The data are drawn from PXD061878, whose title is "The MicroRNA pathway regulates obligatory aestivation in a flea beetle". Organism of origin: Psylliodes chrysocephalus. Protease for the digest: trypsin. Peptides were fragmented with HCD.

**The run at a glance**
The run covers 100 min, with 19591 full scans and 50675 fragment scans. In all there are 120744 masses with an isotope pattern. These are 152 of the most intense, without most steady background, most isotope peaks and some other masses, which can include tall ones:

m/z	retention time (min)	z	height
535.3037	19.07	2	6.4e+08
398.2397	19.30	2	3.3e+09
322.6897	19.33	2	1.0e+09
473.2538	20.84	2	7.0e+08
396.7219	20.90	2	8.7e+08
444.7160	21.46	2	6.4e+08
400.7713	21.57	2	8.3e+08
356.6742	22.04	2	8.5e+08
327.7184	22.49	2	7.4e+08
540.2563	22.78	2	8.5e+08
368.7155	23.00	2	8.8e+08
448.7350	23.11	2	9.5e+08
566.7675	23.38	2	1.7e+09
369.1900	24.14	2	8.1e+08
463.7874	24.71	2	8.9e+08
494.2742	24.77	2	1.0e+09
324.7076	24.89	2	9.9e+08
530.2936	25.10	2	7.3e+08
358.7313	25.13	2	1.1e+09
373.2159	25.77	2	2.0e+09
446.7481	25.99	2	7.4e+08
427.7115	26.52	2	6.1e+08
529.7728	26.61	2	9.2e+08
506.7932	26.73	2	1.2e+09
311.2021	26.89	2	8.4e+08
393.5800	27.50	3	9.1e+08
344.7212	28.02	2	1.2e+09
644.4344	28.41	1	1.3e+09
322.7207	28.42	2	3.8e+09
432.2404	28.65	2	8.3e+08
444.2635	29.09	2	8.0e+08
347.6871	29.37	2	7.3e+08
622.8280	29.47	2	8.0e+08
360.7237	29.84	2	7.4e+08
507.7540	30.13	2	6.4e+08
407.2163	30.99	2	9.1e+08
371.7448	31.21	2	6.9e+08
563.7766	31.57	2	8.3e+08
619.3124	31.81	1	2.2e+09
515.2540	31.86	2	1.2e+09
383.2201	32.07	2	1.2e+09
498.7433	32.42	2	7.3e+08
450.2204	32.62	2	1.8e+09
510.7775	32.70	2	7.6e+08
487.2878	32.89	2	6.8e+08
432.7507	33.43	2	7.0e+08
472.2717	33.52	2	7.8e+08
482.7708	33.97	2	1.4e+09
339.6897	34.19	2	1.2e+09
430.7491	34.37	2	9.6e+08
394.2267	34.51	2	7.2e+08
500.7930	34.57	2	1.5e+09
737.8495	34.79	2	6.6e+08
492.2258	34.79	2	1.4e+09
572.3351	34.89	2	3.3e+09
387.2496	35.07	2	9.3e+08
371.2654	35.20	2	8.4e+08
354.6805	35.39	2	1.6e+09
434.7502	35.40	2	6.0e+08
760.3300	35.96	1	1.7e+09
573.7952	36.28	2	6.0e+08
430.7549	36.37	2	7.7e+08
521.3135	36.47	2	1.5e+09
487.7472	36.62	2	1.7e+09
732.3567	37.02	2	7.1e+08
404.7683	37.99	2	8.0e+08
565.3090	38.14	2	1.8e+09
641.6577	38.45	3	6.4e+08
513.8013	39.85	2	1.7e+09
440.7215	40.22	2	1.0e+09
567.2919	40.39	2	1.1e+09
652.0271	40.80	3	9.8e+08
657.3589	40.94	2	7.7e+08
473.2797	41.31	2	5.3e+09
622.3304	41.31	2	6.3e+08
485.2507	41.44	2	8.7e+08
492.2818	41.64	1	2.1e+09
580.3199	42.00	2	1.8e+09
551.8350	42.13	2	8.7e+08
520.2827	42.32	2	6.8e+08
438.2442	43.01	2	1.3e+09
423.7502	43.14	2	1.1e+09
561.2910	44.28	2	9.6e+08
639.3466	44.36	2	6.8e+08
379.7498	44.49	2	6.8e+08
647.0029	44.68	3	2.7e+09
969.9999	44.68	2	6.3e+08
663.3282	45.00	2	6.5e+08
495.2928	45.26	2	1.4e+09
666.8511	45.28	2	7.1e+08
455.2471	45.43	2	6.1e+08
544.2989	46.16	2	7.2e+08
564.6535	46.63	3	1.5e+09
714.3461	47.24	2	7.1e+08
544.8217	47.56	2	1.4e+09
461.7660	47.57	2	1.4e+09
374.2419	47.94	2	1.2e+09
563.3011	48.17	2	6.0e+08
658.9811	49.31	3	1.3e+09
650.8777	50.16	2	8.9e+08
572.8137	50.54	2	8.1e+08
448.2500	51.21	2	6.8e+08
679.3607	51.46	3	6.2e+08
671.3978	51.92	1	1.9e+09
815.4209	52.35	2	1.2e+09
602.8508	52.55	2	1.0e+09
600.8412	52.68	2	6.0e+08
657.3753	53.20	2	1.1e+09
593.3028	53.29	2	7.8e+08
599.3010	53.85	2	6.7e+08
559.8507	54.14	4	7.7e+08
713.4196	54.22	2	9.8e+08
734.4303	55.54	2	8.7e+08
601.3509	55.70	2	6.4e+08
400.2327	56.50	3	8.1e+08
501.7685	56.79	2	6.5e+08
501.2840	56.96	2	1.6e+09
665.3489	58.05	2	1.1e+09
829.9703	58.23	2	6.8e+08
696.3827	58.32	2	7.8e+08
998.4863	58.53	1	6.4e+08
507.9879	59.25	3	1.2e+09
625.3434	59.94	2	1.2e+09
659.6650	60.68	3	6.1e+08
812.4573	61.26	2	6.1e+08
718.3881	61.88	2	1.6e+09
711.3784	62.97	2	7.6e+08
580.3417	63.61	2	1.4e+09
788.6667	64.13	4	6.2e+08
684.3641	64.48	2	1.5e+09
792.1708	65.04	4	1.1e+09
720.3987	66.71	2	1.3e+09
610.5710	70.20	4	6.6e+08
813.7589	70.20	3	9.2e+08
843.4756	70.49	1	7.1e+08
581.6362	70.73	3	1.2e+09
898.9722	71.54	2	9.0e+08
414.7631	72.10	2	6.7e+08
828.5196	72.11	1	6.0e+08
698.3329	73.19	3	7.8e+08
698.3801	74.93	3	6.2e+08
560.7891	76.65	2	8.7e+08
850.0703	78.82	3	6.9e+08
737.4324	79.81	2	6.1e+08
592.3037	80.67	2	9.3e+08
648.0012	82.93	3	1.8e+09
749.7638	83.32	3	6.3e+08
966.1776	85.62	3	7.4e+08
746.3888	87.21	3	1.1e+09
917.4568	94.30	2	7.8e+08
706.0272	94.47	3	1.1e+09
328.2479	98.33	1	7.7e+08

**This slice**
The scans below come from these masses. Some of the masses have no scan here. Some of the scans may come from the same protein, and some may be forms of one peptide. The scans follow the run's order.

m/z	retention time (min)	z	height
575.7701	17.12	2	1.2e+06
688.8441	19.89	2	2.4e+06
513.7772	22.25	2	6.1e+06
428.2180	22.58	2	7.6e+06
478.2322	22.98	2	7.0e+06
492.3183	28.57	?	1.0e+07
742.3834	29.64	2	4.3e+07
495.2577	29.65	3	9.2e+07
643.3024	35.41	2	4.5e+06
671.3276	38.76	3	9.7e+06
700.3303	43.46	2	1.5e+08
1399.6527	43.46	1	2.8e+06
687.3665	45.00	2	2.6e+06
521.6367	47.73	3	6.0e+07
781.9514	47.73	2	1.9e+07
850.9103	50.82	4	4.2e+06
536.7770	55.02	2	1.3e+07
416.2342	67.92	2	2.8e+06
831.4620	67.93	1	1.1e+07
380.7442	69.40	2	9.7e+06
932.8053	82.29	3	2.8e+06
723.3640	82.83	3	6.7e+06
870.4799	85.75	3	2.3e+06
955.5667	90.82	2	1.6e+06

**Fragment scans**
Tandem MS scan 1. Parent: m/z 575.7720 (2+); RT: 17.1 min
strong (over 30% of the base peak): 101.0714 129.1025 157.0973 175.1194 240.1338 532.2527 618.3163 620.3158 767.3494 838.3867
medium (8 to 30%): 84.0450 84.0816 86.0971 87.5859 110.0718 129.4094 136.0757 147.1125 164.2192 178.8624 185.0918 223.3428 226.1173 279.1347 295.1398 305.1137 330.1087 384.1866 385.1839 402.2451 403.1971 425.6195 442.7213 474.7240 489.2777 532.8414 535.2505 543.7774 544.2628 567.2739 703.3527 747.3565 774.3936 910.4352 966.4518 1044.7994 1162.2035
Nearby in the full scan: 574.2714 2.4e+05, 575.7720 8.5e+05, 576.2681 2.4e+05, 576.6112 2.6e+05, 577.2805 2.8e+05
Proposed sequence: SPQAM[+15.9949]MGAVSR (prob. 98%)
Matched peaks: imm(Q-NH3) at 84.05; imm(Q) at 101.07; a2 at 157.10; y1 at 175.12; b2 at 185.09; b3-H2O at 295.14; b4 at 384.19; y9-H2O++ at 474.72; y5 at 489.28; y10++ at 532.25; y6 at 620.32; y7-CH4SO at 703.35; y7 at 767.35; y8-CH4SO at 774.39; y8 at 838.39; y9 at 966.45

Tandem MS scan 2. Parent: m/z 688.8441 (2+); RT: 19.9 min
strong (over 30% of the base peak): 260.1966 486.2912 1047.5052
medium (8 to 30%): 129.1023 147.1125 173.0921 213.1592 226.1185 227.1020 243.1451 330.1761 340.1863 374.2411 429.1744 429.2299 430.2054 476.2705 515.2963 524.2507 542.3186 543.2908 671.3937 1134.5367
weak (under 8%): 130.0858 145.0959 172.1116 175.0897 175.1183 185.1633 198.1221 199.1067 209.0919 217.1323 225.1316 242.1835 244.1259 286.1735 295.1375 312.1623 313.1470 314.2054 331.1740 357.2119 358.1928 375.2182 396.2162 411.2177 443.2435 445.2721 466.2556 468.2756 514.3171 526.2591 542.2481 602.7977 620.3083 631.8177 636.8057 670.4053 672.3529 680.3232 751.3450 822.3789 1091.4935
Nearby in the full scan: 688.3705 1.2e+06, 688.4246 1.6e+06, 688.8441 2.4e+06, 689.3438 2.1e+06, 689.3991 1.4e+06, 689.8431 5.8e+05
Proposed sequence: NKSPQAMMGAVSR (prob. 99%)
Matched peaks: y1 at 175.12; b2-H2O at 225.13; b2-NH3 at 226.12; b2 at 243.15; b3-H2O at 312.16; b3-NH3 at 313.15; b3 at 330.18; y10++ at 524.25; y6 at 620.31; y12++ at 631.82; precursor-NH3++ at 680.32; y10 at 1047.51; y11 at 1134.54

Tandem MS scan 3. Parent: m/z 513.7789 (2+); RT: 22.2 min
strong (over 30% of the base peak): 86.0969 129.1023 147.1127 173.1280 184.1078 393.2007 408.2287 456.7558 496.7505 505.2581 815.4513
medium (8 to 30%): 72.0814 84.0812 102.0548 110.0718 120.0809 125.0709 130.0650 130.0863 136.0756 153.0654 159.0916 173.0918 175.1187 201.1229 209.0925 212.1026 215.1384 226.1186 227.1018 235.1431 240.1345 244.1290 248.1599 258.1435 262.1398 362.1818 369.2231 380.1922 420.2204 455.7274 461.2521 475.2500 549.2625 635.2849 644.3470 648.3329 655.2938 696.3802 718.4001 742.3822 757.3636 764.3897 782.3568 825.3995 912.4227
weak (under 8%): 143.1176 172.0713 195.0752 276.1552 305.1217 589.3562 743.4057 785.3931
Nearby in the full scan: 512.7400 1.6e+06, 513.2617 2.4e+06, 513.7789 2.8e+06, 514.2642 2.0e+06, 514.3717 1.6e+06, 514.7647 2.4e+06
Proposed sequence: NPPEVTLEK (prob. 99%)
Matched peaks: imm(V) at 72.08; imm(K-NH3) at 84.08; imm(L/I) at 86.10; imm(E) at 102.05; y1-H2O at 129.10; y1-NH3 at 130.09; y1 at 147.11; a2 at 184.11; b2-NH3 at 195.08; b2 at 212.10; y2-H2O at 258.14; y2 at 276.16; y7++ at 408.23; y8++ at 456.76; precursor-NH3++ at 505.26; y5 at 589.36; y6 at 718.40; y7 at 815.45

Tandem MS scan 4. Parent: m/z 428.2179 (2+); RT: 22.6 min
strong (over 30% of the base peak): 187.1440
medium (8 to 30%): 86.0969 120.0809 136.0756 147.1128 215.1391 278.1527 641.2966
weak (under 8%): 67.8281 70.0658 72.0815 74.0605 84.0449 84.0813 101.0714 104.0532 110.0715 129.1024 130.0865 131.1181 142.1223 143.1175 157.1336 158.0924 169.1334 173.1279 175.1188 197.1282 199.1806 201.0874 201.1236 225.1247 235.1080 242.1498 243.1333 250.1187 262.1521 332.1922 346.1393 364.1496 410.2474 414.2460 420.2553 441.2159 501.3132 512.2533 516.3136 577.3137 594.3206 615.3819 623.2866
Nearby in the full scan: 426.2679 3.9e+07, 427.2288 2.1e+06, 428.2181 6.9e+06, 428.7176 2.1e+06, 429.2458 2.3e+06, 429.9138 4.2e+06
Proposed sequence: TIEAYMK (prob. 99%)
Matched peaks: a1 at 74.06; imm(E-H2O) at 84.04; imm(K-NH3) at 84.08; imm(L/I) at 86.10; imm(M) at 104.05; y1-H2O at 129.10; y1-NH3 at 130.09; imm(Y) at 136.08; y1 at 147.11; a2 at 187.14; b2-H2O at 197.13; int. EA at 201.09; b2 at 215.14; int. IE-H2O at 225.12; int. AY at 235.11; int. IE at 243.13; y2 at 278.15; int. EAY-H2O at 346.14; int. EAY at 364.15; y3 at 441.22; y4 at 512.25; y5-H2O at 623.29; y5 at 641.30

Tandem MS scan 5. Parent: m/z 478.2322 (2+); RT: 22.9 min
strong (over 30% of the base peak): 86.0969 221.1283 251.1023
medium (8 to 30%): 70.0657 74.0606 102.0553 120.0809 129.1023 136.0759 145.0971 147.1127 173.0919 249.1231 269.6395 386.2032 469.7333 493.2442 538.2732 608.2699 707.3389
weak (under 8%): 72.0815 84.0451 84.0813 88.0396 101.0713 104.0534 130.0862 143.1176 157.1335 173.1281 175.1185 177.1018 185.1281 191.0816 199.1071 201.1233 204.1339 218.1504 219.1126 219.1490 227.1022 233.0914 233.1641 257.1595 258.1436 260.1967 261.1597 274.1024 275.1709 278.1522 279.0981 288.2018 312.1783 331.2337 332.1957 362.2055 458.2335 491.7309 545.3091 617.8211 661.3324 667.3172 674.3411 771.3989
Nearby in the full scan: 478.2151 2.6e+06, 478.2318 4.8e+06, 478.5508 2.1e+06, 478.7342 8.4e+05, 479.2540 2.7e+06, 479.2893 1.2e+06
Proposed sequence: TFVDMSQK (prob. 99%)
Matched peaks: imm(V) at 72.08; a1 at 74.06; imm(Q-NH3) at 84.05; imm(K-NH3) at 84.08; imm(D) at 88.04; imm(Q) at 101.07; imm(M) at 104.05; imm(F) at 120.08; y1-H2O at 129.10; y1-NH3 at 130.09; y1 at 147.11; a2 at 221.13; b2 at 249.12; y2-H2O at 257.16; y2-NH3 at 258.14; y2 at 275.17; y3 at 362.21; y4 at 493.24; y5 at 608.27; y6 at 707.34

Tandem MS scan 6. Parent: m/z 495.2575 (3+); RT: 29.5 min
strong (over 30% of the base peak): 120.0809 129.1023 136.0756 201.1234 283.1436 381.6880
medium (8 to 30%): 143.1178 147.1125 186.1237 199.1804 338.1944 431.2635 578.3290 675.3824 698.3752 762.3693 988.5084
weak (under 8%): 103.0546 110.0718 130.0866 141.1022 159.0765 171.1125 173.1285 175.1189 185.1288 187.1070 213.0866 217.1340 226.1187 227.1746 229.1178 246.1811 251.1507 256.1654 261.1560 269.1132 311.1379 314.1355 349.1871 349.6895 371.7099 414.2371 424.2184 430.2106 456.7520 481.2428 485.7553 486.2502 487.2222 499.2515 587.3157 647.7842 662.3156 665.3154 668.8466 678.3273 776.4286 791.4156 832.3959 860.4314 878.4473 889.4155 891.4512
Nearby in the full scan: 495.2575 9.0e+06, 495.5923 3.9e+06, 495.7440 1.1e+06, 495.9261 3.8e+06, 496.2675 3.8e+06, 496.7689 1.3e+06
Proposed sequence: FYGKPDTPFGQVK (prob. 99%)
Matched peaks: imm(F) at 120.08; y1-H2O at 129.10; y1-NH3 at 130.09; imm(Y) at 136.08; y1 at 147.11; int. GK at 186.12; int. PD at 213.09; y2 at 246.18; a2 at 283.14; b2 at 311.14; int. PDT at 314.14; y6++ at 338.19; int. YGK at 349.19; y4-NH3 at 414.24; int. PFGQ at 430.21; y4 at 431.26; y9-H2O++ at 485.76; y5 at 578.33; y11++ at 587.32; y12++ at 668.85; y6 at 675.38; y7 at 776.43; b8-NH3 at 889.42; y8 at 891.45; y9 at 988.51

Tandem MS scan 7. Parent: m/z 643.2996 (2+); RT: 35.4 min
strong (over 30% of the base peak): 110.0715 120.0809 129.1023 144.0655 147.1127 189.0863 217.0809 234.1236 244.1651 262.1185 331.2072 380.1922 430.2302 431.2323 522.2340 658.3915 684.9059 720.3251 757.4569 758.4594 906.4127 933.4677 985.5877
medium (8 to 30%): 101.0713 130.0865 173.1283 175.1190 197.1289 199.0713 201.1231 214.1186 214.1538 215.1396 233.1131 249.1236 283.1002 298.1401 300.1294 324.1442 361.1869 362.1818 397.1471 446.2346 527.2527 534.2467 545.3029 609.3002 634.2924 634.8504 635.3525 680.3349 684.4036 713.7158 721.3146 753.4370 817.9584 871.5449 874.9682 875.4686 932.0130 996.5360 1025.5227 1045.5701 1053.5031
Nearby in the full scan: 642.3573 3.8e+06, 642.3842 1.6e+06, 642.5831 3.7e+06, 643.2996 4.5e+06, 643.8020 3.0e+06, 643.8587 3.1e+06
Proposed sequence: ELHWWMNNR (prob. 99%)
Matched peaks: imm(H) at 110.07; y1 at 175.12; a2 at 215.14; b3-H2O at 362.18; b3 at 380.19; y7++ at 522.23; y4 at 534.25; precursor-H2O++ at 634.29; y5 at 720.33; y6 at 906.41

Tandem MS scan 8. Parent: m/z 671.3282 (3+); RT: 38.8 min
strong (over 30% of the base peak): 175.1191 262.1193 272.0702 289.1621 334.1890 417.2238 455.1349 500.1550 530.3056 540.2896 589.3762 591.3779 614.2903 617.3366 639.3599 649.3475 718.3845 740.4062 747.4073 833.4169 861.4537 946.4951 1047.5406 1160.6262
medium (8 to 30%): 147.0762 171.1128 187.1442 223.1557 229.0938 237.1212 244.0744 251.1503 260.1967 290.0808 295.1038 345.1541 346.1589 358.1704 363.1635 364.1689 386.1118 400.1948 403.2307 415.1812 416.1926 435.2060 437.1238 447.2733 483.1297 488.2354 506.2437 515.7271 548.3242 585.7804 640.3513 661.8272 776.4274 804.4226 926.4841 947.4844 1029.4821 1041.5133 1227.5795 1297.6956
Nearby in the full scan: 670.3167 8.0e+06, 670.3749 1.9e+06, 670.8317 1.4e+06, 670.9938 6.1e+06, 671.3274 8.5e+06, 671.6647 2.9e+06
Proposed sequence: EC[+57.0215]NNPVHITLDTSLQGGR via the M+1 peak (prob. 99%)
Matched peaks: y1 at 175.12; int. HI-CO at 223.16; int. NN at 229.09; int. HI at 251.15; b2-H2O at 272.07; y3 at 289.16; b2 at 290.08; int. PVH at 334.19; b3-H2O at 386.11; y4-NH3 at 400.19; y4 at 417.22; int. PVHI at 447.27; b4-H2O at 500.16; y5 at 530.31; y6 at 617.34; y12++ at 649.35; y7 at 718.38; y14++ at 747.41; y15++ at 804.42; y8 at 833.42; y16++ at 861.45; y9 at 946.50; y10 at 1047.54; y11 at 1160.63; y12 at 1297.70

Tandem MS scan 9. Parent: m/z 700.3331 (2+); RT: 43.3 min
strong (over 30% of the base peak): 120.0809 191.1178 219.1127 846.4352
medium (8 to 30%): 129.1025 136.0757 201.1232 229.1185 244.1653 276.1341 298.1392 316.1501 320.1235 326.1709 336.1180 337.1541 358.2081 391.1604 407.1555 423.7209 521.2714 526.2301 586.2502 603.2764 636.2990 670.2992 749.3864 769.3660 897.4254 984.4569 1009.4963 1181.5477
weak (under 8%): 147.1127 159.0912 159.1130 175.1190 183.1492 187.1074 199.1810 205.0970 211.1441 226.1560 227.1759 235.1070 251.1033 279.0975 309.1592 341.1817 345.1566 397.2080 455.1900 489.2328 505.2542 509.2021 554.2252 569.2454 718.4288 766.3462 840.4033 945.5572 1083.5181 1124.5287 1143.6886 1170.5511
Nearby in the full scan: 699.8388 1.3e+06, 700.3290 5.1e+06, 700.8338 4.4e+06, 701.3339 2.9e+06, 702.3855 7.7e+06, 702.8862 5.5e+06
Proposed sequence: AFGDYPIDYNPK (prob. 99%)
Matched peaks: imm(F) at 120.08; y1-H2O at 129.10; imm(Y) at 136.08; y1 at 147.11; int. PI-CO at 183.15; a2 at 191.12; int. ID-CO at 201.12; int. FG at 205.10; int. PI at 211.14; b2 at 219.11; y2-H2O at 226.16; int. ID at 229.12; y2 at 244.17; int. DY-CO at 251.10; b3 at 276.13; int. DY at 279.10; int. FGD at 320.12; int. PID at 326.17; int. GDY at 336.12; y3-NH3 at 341.18; y3 at 358.21; b4 at 391.16; y7++ at 423.72; int. DYPI at 489.23; y8++ at 505.25; y4 at 521.27; a5 at 526.23; b5 at 554.23; int. PIDYN at 603.28; y5 at 636.30; y6 at 749.39; y7 at 846.44; y8 at 1009.50; y9 at 1124.53; y10 at 1181.55

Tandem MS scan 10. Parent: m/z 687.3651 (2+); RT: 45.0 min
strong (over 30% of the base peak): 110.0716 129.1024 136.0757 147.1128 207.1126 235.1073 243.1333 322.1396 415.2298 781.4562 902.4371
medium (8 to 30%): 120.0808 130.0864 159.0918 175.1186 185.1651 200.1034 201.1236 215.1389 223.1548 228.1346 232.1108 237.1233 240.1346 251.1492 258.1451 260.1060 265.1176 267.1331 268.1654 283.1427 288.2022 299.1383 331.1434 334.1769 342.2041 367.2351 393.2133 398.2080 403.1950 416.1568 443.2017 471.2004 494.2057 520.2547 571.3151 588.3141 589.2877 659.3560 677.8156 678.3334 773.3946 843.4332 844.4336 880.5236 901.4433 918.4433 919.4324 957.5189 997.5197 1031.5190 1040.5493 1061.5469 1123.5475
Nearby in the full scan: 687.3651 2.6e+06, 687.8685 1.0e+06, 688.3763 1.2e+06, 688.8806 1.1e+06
Proposed sequence: AYVC[+57.0215]VPLGVPNGK (prob. 99%)
Matched peaks: y1-H2O at 129.10; y1-NH3 at 130.09; imm(Y) at 136.08; y1 at 147.11; a2 at 207.11; b2 at 235.11; int. PLG at 268.17; b3 at 334.18; int. VPLG at 367.24; y4 at 415.23; b4 at 494.21; y6 at 571.32; y8 at 781.46; y9 at 880.52; y10 at 1040.55

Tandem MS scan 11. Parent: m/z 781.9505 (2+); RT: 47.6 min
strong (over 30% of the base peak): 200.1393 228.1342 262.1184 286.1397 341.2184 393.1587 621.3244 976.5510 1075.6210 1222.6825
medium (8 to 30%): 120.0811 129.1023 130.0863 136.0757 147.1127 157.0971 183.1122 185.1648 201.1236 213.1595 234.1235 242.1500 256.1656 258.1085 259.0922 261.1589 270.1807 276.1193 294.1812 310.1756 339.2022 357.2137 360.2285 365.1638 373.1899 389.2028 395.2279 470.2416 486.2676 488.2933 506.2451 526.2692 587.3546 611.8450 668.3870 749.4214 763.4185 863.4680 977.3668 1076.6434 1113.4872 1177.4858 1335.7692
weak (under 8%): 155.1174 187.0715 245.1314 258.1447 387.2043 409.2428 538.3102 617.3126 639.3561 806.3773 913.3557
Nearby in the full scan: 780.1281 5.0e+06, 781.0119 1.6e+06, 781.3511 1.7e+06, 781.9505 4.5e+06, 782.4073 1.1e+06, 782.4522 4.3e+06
Proposed sequence: NILFVINKPDVYK (prob. 99%)
Matched peaks: imm(F) at 120.08; y1-H2O at 129.10; y1-NH3 at 130.09; imm(Y) at 136.08; y1 at 147.11; int. VI-CO at 185.16; a2 at 200.14; int. VI at 213.16; b2 at 228.13; int. LF at 261.16; y2 at 310.18; b3 at 341.22; int. LFV at 360.23; y3 at 409.24; y9++ at 538.31; b5 at 587.35; y10++ at 611.85; y5 at 621.32; y11++ at 668.39; y6 at 749.42; y7 at 863.47; y8 at 976.55; y9 at 1075.62; y10 at 1222.68; y11 at 1335.77

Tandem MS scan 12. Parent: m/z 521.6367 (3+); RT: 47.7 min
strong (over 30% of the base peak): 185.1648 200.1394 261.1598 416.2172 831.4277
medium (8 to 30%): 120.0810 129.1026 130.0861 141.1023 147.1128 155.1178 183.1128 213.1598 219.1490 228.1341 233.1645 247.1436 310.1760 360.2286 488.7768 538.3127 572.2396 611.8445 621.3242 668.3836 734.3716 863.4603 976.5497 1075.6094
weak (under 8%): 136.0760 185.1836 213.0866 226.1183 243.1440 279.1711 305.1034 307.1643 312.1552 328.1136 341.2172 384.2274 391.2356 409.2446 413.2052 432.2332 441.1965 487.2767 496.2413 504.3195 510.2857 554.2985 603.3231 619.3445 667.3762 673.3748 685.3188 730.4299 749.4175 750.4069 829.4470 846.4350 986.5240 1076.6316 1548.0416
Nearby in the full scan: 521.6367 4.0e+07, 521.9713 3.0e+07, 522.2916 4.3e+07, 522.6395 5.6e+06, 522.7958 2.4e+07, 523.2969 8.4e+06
The same neutral mass as scan 11, in a different charge state and at about the same time. Recurring here: scan 11's y5, y6, y7, y8, y9, y9++, y10++ and y11++.
Proposed sequence: NILFVINKPDVYK (prob. 99%)
Matched peaks: imm(F) at 120.08; y1-H2O at 129.10; y1-NH3 at 130.09; imm(Y) at 136.08; y1 at 147.11; a2 at 200.14; int. PD at 213.09; int. FV-CO at 219.15; b2 at 228.13; int. LF-CO at 233.16; int. NK at 243.14; int. FV at 247.14; int. LF at 261.16; y2 at 310.18; int. PDV at 312.16; b3 at 341.22; int. LFV at 360.23; y3 at 409.24; y7++ at 432.23; y8++ at 488.78; y9++ at 538.31; y10++ at 611.84; y5 at 621.32; y11++ at 668.38; y6 at 749.42; y7-NH3 at 846.44; y7 at 863.46; y8 at 976.55; y9 at 1075.61
Probable second peptide in the scan: LVPDDLMIK [z=2] - b2 at 213.16; y3 at 391.24; y4 at 504.32; y5 at 619.34; y6 at 734.37; y7 at 831.43

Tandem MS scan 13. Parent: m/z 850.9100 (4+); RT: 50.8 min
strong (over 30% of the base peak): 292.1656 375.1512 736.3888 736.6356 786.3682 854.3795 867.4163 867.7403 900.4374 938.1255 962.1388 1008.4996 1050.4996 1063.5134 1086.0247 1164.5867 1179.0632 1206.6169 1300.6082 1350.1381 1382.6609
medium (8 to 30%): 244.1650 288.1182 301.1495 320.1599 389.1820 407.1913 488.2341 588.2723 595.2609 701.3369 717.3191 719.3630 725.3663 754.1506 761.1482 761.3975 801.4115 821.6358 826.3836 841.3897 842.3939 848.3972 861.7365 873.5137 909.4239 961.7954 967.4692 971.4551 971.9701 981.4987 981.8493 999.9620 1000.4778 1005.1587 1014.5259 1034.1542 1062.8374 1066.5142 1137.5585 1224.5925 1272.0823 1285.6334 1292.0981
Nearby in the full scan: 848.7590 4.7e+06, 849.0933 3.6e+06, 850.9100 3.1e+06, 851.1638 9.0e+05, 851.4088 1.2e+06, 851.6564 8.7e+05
Proposed sequence: VNSSEAIVGWWATGHEVTNHSAVIHEYYSR via the M+1 peak (prob. 95%)
Matched peaks: int. SEA at 288.12; b3 at 301.15; int. SSEA at 375.15; b6 at 588.27; b7 at 701.34; y5 at 717.32; y20+++ at 786.37; y21+++ at 848.40; y6 at 854.38; y22+++ at 867.42; y23+++ at 900.44; b26+++ at 938.13; y25+++ at 961.80; y7 at 967.47; y16++ at 971.46; y17++ at 999.96; y18++ at 1050.50; y28+++ at 1062.84; y8 at 1066.51; y19++ at 1086.02; y9 at 1137.56; y20++ at 1179.06; y10 at 1224.59; y21++ at 1272.08; y22-NH3++ at 1292.10; b12 at 1300.61; y23++ at 1350.14

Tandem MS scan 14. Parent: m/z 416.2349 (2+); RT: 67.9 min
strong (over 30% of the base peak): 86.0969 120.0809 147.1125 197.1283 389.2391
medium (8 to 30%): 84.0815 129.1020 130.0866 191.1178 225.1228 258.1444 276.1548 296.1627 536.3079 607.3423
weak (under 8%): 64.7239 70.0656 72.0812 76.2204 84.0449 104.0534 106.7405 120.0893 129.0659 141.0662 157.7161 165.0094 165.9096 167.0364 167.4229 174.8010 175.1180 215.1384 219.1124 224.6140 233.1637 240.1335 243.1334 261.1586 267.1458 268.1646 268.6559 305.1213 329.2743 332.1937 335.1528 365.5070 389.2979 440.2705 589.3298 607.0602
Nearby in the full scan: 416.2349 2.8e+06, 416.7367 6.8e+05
Proposed sequence: [-17.0265]-QLAFLEK (prob. 99%)
Matched peaks: a1 at 84.04; imm(K-NH3) at 84.08; imm(L/I) at 86.10; imm(F) at 120.08; y1-H2O at 129.10; y1-NH3 at 130.09; y1 at 147.11; int. AF-CO at 191.12; a2 at 197.13; int. LE-CO at 215.14; int. AF at 219.11; b2 at 225.12; int. FL-CO at 233.16; int. LE at 243.13; y2-H2O at 258.14; int. FL at 261.16; a3 at 268.16; y4++ at 268.66; y2 at 276.15; b3 at 296.16; int. LAF at 332.19; y3 at 389.24; y4 at 536.31; y5-H2O at 589.33; y5 at 607.34

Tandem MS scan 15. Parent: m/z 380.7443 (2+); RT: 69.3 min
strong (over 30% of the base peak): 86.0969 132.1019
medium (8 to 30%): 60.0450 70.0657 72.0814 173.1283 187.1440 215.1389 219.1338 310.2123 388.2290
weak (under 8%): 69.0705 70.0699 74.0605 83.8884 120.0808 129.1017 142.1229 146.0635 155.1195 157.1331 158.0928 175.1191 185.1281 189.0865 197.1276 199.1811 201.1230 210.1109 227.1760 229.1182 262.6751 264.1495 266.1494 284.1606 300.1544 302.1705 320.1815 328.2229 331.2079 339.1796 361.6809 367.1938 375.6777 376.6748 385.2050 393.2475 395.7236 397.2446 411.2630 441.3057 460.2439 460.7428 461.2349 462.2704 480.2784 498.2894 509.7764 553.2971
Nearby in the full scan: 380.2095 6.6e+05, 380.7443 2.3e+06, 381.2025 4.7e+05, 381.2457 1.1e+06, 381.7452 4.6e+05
Proposed sequence: LTLLTSI (prob. 95%)
Matched peaks: imm(S) at 60.05; imm(T) at 74.06; imm(L/I) at 86.10; y1 at 132.10; a2 at 187.14; int. TS at 189.09; b2-H2O at 197.13; int. LL-CO at 199.18; y2-H2O at 201.12; b2 at 215.14; y2 at 219.13; int. LL at 227.18; y3-H2O at 302.17; b3-H2O at 310.21; y3 at 320.18; b3 at 328.22; b4 at 441.31

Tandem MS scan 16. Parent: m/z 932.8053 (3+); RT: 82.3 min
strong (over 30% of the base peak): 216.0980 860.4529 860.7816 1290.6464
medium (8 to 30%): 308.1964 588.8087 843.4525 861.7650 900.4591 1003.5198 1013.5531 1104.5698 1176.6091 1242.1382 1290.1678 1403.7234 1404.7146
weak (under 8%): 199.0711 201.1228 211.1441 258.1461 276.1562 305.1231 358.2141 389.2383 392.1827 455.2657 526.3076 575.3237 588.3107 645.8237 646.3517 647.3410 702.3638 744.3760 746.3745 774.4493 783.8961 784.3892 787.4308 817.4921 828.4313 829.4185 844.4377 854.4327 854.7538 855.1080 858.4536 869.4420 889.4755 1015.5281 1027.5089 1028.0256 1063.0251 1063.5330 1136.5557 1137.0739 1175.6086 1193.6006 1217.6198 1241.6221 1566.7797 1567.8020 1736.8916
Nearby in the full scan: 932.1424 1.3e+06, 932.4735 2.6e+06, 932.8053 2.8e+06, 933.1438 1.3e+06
Proposed sequence: SQPPLFASMVGLYIDATNDKAWLEK via the M+2 peak (prob. 85%); something unlisted (prob. 15%)
Matched peaks: b2-NH3 at 199.07; b2 at 216.10; y2-H2O at 258.15; y2 at 276.16; int. PPL at 308.20; int. PLF at 358.21; y3 at 389.24; int. YID at 392.18; int. PPLF at 455.27; y4 at 575.32; y10++ at 588.31; y10++ M+1 at 588.81; y11++ at 645.82; y5 at 646.35; y12++ at 702.36; y6 at 774.45; y13++ at 783.90; b8 at 828.43; y23+++ at 860.45; y23+++ M+1 at 860.78; y7 at 889.48; y8 at 1003.52; y18++ at 1027.51; y19++ at 1063.03; y19++ M+1 at 1063.53; y9 at 1104.57; y20++ at 1136.56; y10 at 1175.61; y10 M+1 at 1176.61; y22++ at 1241.62; y23++ at 1290.17; y11 at 1290.65; y12 at 1403.72; y12 M+1 at 1404.71; y13 at 1566.78; y15 at 1736.89

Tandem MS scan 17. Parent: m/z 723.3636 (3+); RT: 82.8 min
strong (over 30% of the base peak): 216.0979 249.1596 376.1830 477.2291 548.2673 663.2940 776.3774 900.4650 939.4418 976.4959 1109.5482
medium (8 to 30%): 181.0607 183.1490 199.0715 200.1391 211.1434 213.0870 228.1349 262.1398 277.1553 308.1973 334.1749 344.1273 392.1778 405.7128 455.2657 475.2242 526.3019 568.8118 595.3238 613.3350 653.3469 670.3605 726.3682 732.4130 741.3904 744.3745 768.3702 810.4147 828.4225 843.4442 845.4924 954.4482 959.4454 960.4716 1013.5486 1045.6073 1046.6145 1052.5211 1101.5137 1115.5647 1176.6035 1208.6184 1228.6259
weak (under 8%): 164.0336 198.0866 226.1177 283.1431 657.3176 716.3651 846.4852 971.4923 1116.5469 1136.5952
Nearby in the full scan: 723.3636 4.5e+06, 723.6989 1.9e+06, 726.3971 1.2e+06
Proposed sequence: SQPPLFASMVGLYIDATNDK via the M+1 peak (prob. 99%)
Matched peaks: int. PL-CO at 183.15; b2-H2O at 198.09; b2-NH3 at 199.07; int. PL at 211.14; b2 at 216.10; int. QP at 226.12; int. LY-CO at 249.16; y2 at 262.14; int. LY at 277.16; int. PPL at 308.20; int. GLY at 334.17; y3 at 376.18; int. PPLF at 455.27; y4 at 477.23; int. PPLFA at 526.30; y5 at 548.27; int. PPLFAS at 613.34; y6 at 663.29; b6 at 670.36; b7 at 741.39; y7 at 776.38; b8-H2O at 810.41; b8 at 828.42; y8 at 939.44; y18++ at 976.50; y9 at 1052.52; y10 at 1109.55; b11 at 1115.56; y11 at 1208.62

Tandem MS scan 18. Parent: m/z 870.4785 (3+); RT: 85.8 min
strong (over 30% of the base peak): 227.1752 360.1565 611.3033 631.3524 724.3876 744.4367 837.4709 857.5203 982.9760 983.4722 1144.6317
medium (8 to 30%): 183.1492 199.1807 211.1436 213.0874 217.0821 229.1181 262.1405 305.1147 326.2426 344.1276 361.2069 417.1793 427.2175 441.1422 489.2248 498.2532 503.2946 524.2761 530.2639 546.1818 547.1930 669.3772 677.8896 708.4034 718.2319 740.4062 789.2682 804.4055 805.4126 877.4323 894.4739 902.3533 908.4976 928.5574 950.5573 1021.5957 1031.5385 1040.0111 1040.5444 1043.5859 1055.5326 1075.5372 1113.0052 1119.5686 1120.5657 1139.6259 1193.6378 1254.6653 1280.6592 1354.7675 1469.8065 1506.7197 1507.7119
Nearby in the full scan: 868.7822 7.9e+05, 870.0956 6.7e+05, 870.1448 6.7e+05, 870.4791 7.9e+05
Proposed sequence: ILVLDEATANVDPLTDAIIQNTIR via the M+1 peak (prob. 99%)
Matched peaks: a2 at 199.18; b2 at 227.18; b3 at 326.24; int. DPLT at 427.22; int. PLTDA at 498.25; y4 at 503.29; y5 at 631.35; y12-NH3++ at 669.38; y12++ at 677.89; y6 at 744.44; b8-H2O at 837.47; y7 at 857.52; y8 at 928.56; y9 at 1043.59; b11 at 1139.63; y10 at 1144.63; b12 at 1254.67; y12 at 1354.77; y13 at 1469.81

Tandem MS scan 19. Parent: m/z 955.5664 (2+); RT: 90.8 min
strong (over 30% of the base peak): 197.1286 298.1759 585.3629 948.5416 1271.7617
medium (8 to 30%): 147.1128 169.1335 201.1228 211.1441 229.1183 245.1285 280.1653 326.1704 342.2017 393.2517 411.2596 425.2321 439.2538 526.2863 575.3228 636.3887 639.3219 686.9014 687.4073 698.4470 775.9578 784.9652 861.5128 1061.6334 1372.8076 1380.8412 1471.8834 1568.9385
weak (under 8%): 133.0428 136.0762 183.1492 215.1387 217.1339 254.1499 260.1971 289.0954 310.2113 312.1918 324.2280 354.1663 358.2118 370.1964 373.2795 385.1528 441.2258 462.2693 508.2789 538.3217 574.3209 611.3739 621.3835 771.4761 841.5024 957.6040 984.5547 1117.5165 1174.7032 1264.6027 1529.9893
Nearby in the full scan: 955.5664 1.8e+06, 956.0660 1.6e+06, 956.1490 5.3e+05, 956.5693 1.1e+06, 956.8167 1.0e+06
Proposed sequence: LDLPVTPLISYLPDIIK (prob. 99%)
Matched peaks: imm(Y) at 136.08; y1 at 147.11; int. PV-CO at 169.13; int. LP-CO at 183.15; int. PV at 197.13; a2 at 201.12; int. LP at 211.14; b2 at 229.12; y2 at 260.20; int. PVT-H2O at 280.17; int. PVT at 298.18; int. LPV at 310.21; int. TPL at 312.19; int. PLI at 324.23; int. DLP at 326.17; b3 at 342.20; y3 at 373.28; a4 at 411.26; b4 at 439.25; b5 at 538.32; int. PLISY at 574.32; y5 at 585.36; y11++ at 636.39; y12++ at 686.90; int. PLISYL at 687.41; y6 at 698.45; y14-H2O++ at 775.96; y14++ at 784.97; y15++ at 841.50; y7 at 861.51; y8 at 948.54; y9 at 1061.63; y10 at 1174.70; y11 at 1271.76; y12 at 1372.81; y13 at 1471.88; y14 at 1568.94

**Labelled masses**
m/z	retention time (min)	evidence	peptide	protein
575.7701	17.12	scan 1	SPQAM[+15.9949]MGAVSR	ATP synthase subunit f, mitochondrial (A0A9P0CMG5)
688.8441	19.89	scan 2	NKSPQAMMGAVSR	ATP synthase subunit f, mitochondrial (A0A9P0CMG5)
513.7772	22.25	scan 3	NPPEVTLEK	Trehalase (A0A9P0D8G7)
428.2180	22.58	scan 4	TIEAYMK	Trehalase (A0A9P0D8G7)
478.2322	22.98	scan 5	TFVDMSQK	Trehalase (A0A9P0D8G7)
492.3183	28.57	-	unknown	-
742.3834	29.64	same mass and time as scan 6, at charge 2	FYGKPDTPFGQVK	ATP synthase subunit f, mitochondrial (A0A9P0CMG5)
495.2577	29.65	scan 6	FYGKPDTPFGQVK	ATP synthase subunit f, mitochondrial (A0A9P0CMG5)
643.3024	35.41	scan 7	ELHWWMNNR	Trehalase (A0A9P0D8G7)
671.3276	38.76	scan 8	EC[+57.0215]NNPVHITLDTSLQGGR via the M+1 peak	Eukaryotic translation initiation factor 3 subunit F (A0A9P0GBX3)
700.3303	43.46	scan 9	AFGDYPIDYNPK	ATP synthase subunit f, mitochondrial (A0A9P0CMG5)
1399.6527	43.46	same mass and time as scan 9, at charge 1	AFGDYPIDYNPK	ATP synthase subunit f, mitochondrial (A0A9P0CMG5)
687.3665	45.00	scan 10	AYVC[+57.0215]VPLGVPNGK	Eukaryotic translation initiation factor 3 subunit F (A0A9P0GBX3)
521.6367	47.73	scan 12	NILFVINKPDVYK	NAC-A/B domain-containing protein (A0A9P0D4W3)
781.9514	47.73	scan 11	NILFVINKPDVYK	NAC-A/B domain-containing protein (A0A9P0D4W3)
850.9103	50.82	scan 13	VNSSEAIVGWWATGHEVTNHSAVIHEYYSR via the M+1 peak	Eukaryotic translation initiation factor 3 subunit F (A0A9P0GBX3)
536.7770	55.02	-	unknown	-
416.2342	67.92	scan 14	[-17.0265]-QLAFLEK	Uncharacterized protein (A0A9P0GB83)
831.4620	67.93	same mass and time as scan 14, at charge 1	[-17.0265]-QLAFLEK	Uncharacterized protein (A0A9P0GB83)
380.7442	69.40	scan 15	LTLLTSI	Eukaryotic translation initiation factor 3 subunit F (A0A9P0GBX3)
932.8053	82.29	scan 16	SQPPLFASMVGLYIDATNDKAWLEK via the M+2 peak	Trehalase (A0A9P0D8G7)
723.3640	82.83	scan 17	SQPPLFASMVGLYIDATNDK via the M+1 peak	Trehalase (A0A9P0D8G7)
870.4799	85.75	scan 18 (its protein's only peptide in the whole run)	ILVLDEATANVDPLTDAIIQNTIR via the M+1 peak	a variant or close relative of Uncharacterized protein (A0A9P0CUB7) (rests on one peptide)
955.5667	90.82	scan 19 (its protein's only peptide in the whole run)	LDLPVTPLISYLPDIIK	Conserved oligomeric Golgi complex subunit 1 (A0A9P0CWT0) (rests on one peptide)

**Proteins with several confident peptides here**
- Scans 1, 2, 6 and 9: 4 peptides of ATP synthase subunit f, mitochondrial (PSYICH_LOCUS3112, A0A9P0CMG5). These scans cover residues 2-13, 23-35 and 47-59 of its 107 residues.
- Scans 3, 4, 5, 7, 16 and 17: 6 peptides of Trehalase (PSYICH_LOCUS11942, A0A9P0D8G7). These scans cover residues 51-67, 219-243, 251-259 and 500-506 of its 575 residues.
- Scans 8, 10, 13 and 15: 4 peptides of Eukaryotic translation initiation factor 3 subunit F (PSYICH_LOCUS5008, A0A9P0GBX3). These scans cover residues 78-125, 130-142 and 272-278 of its 278 residues.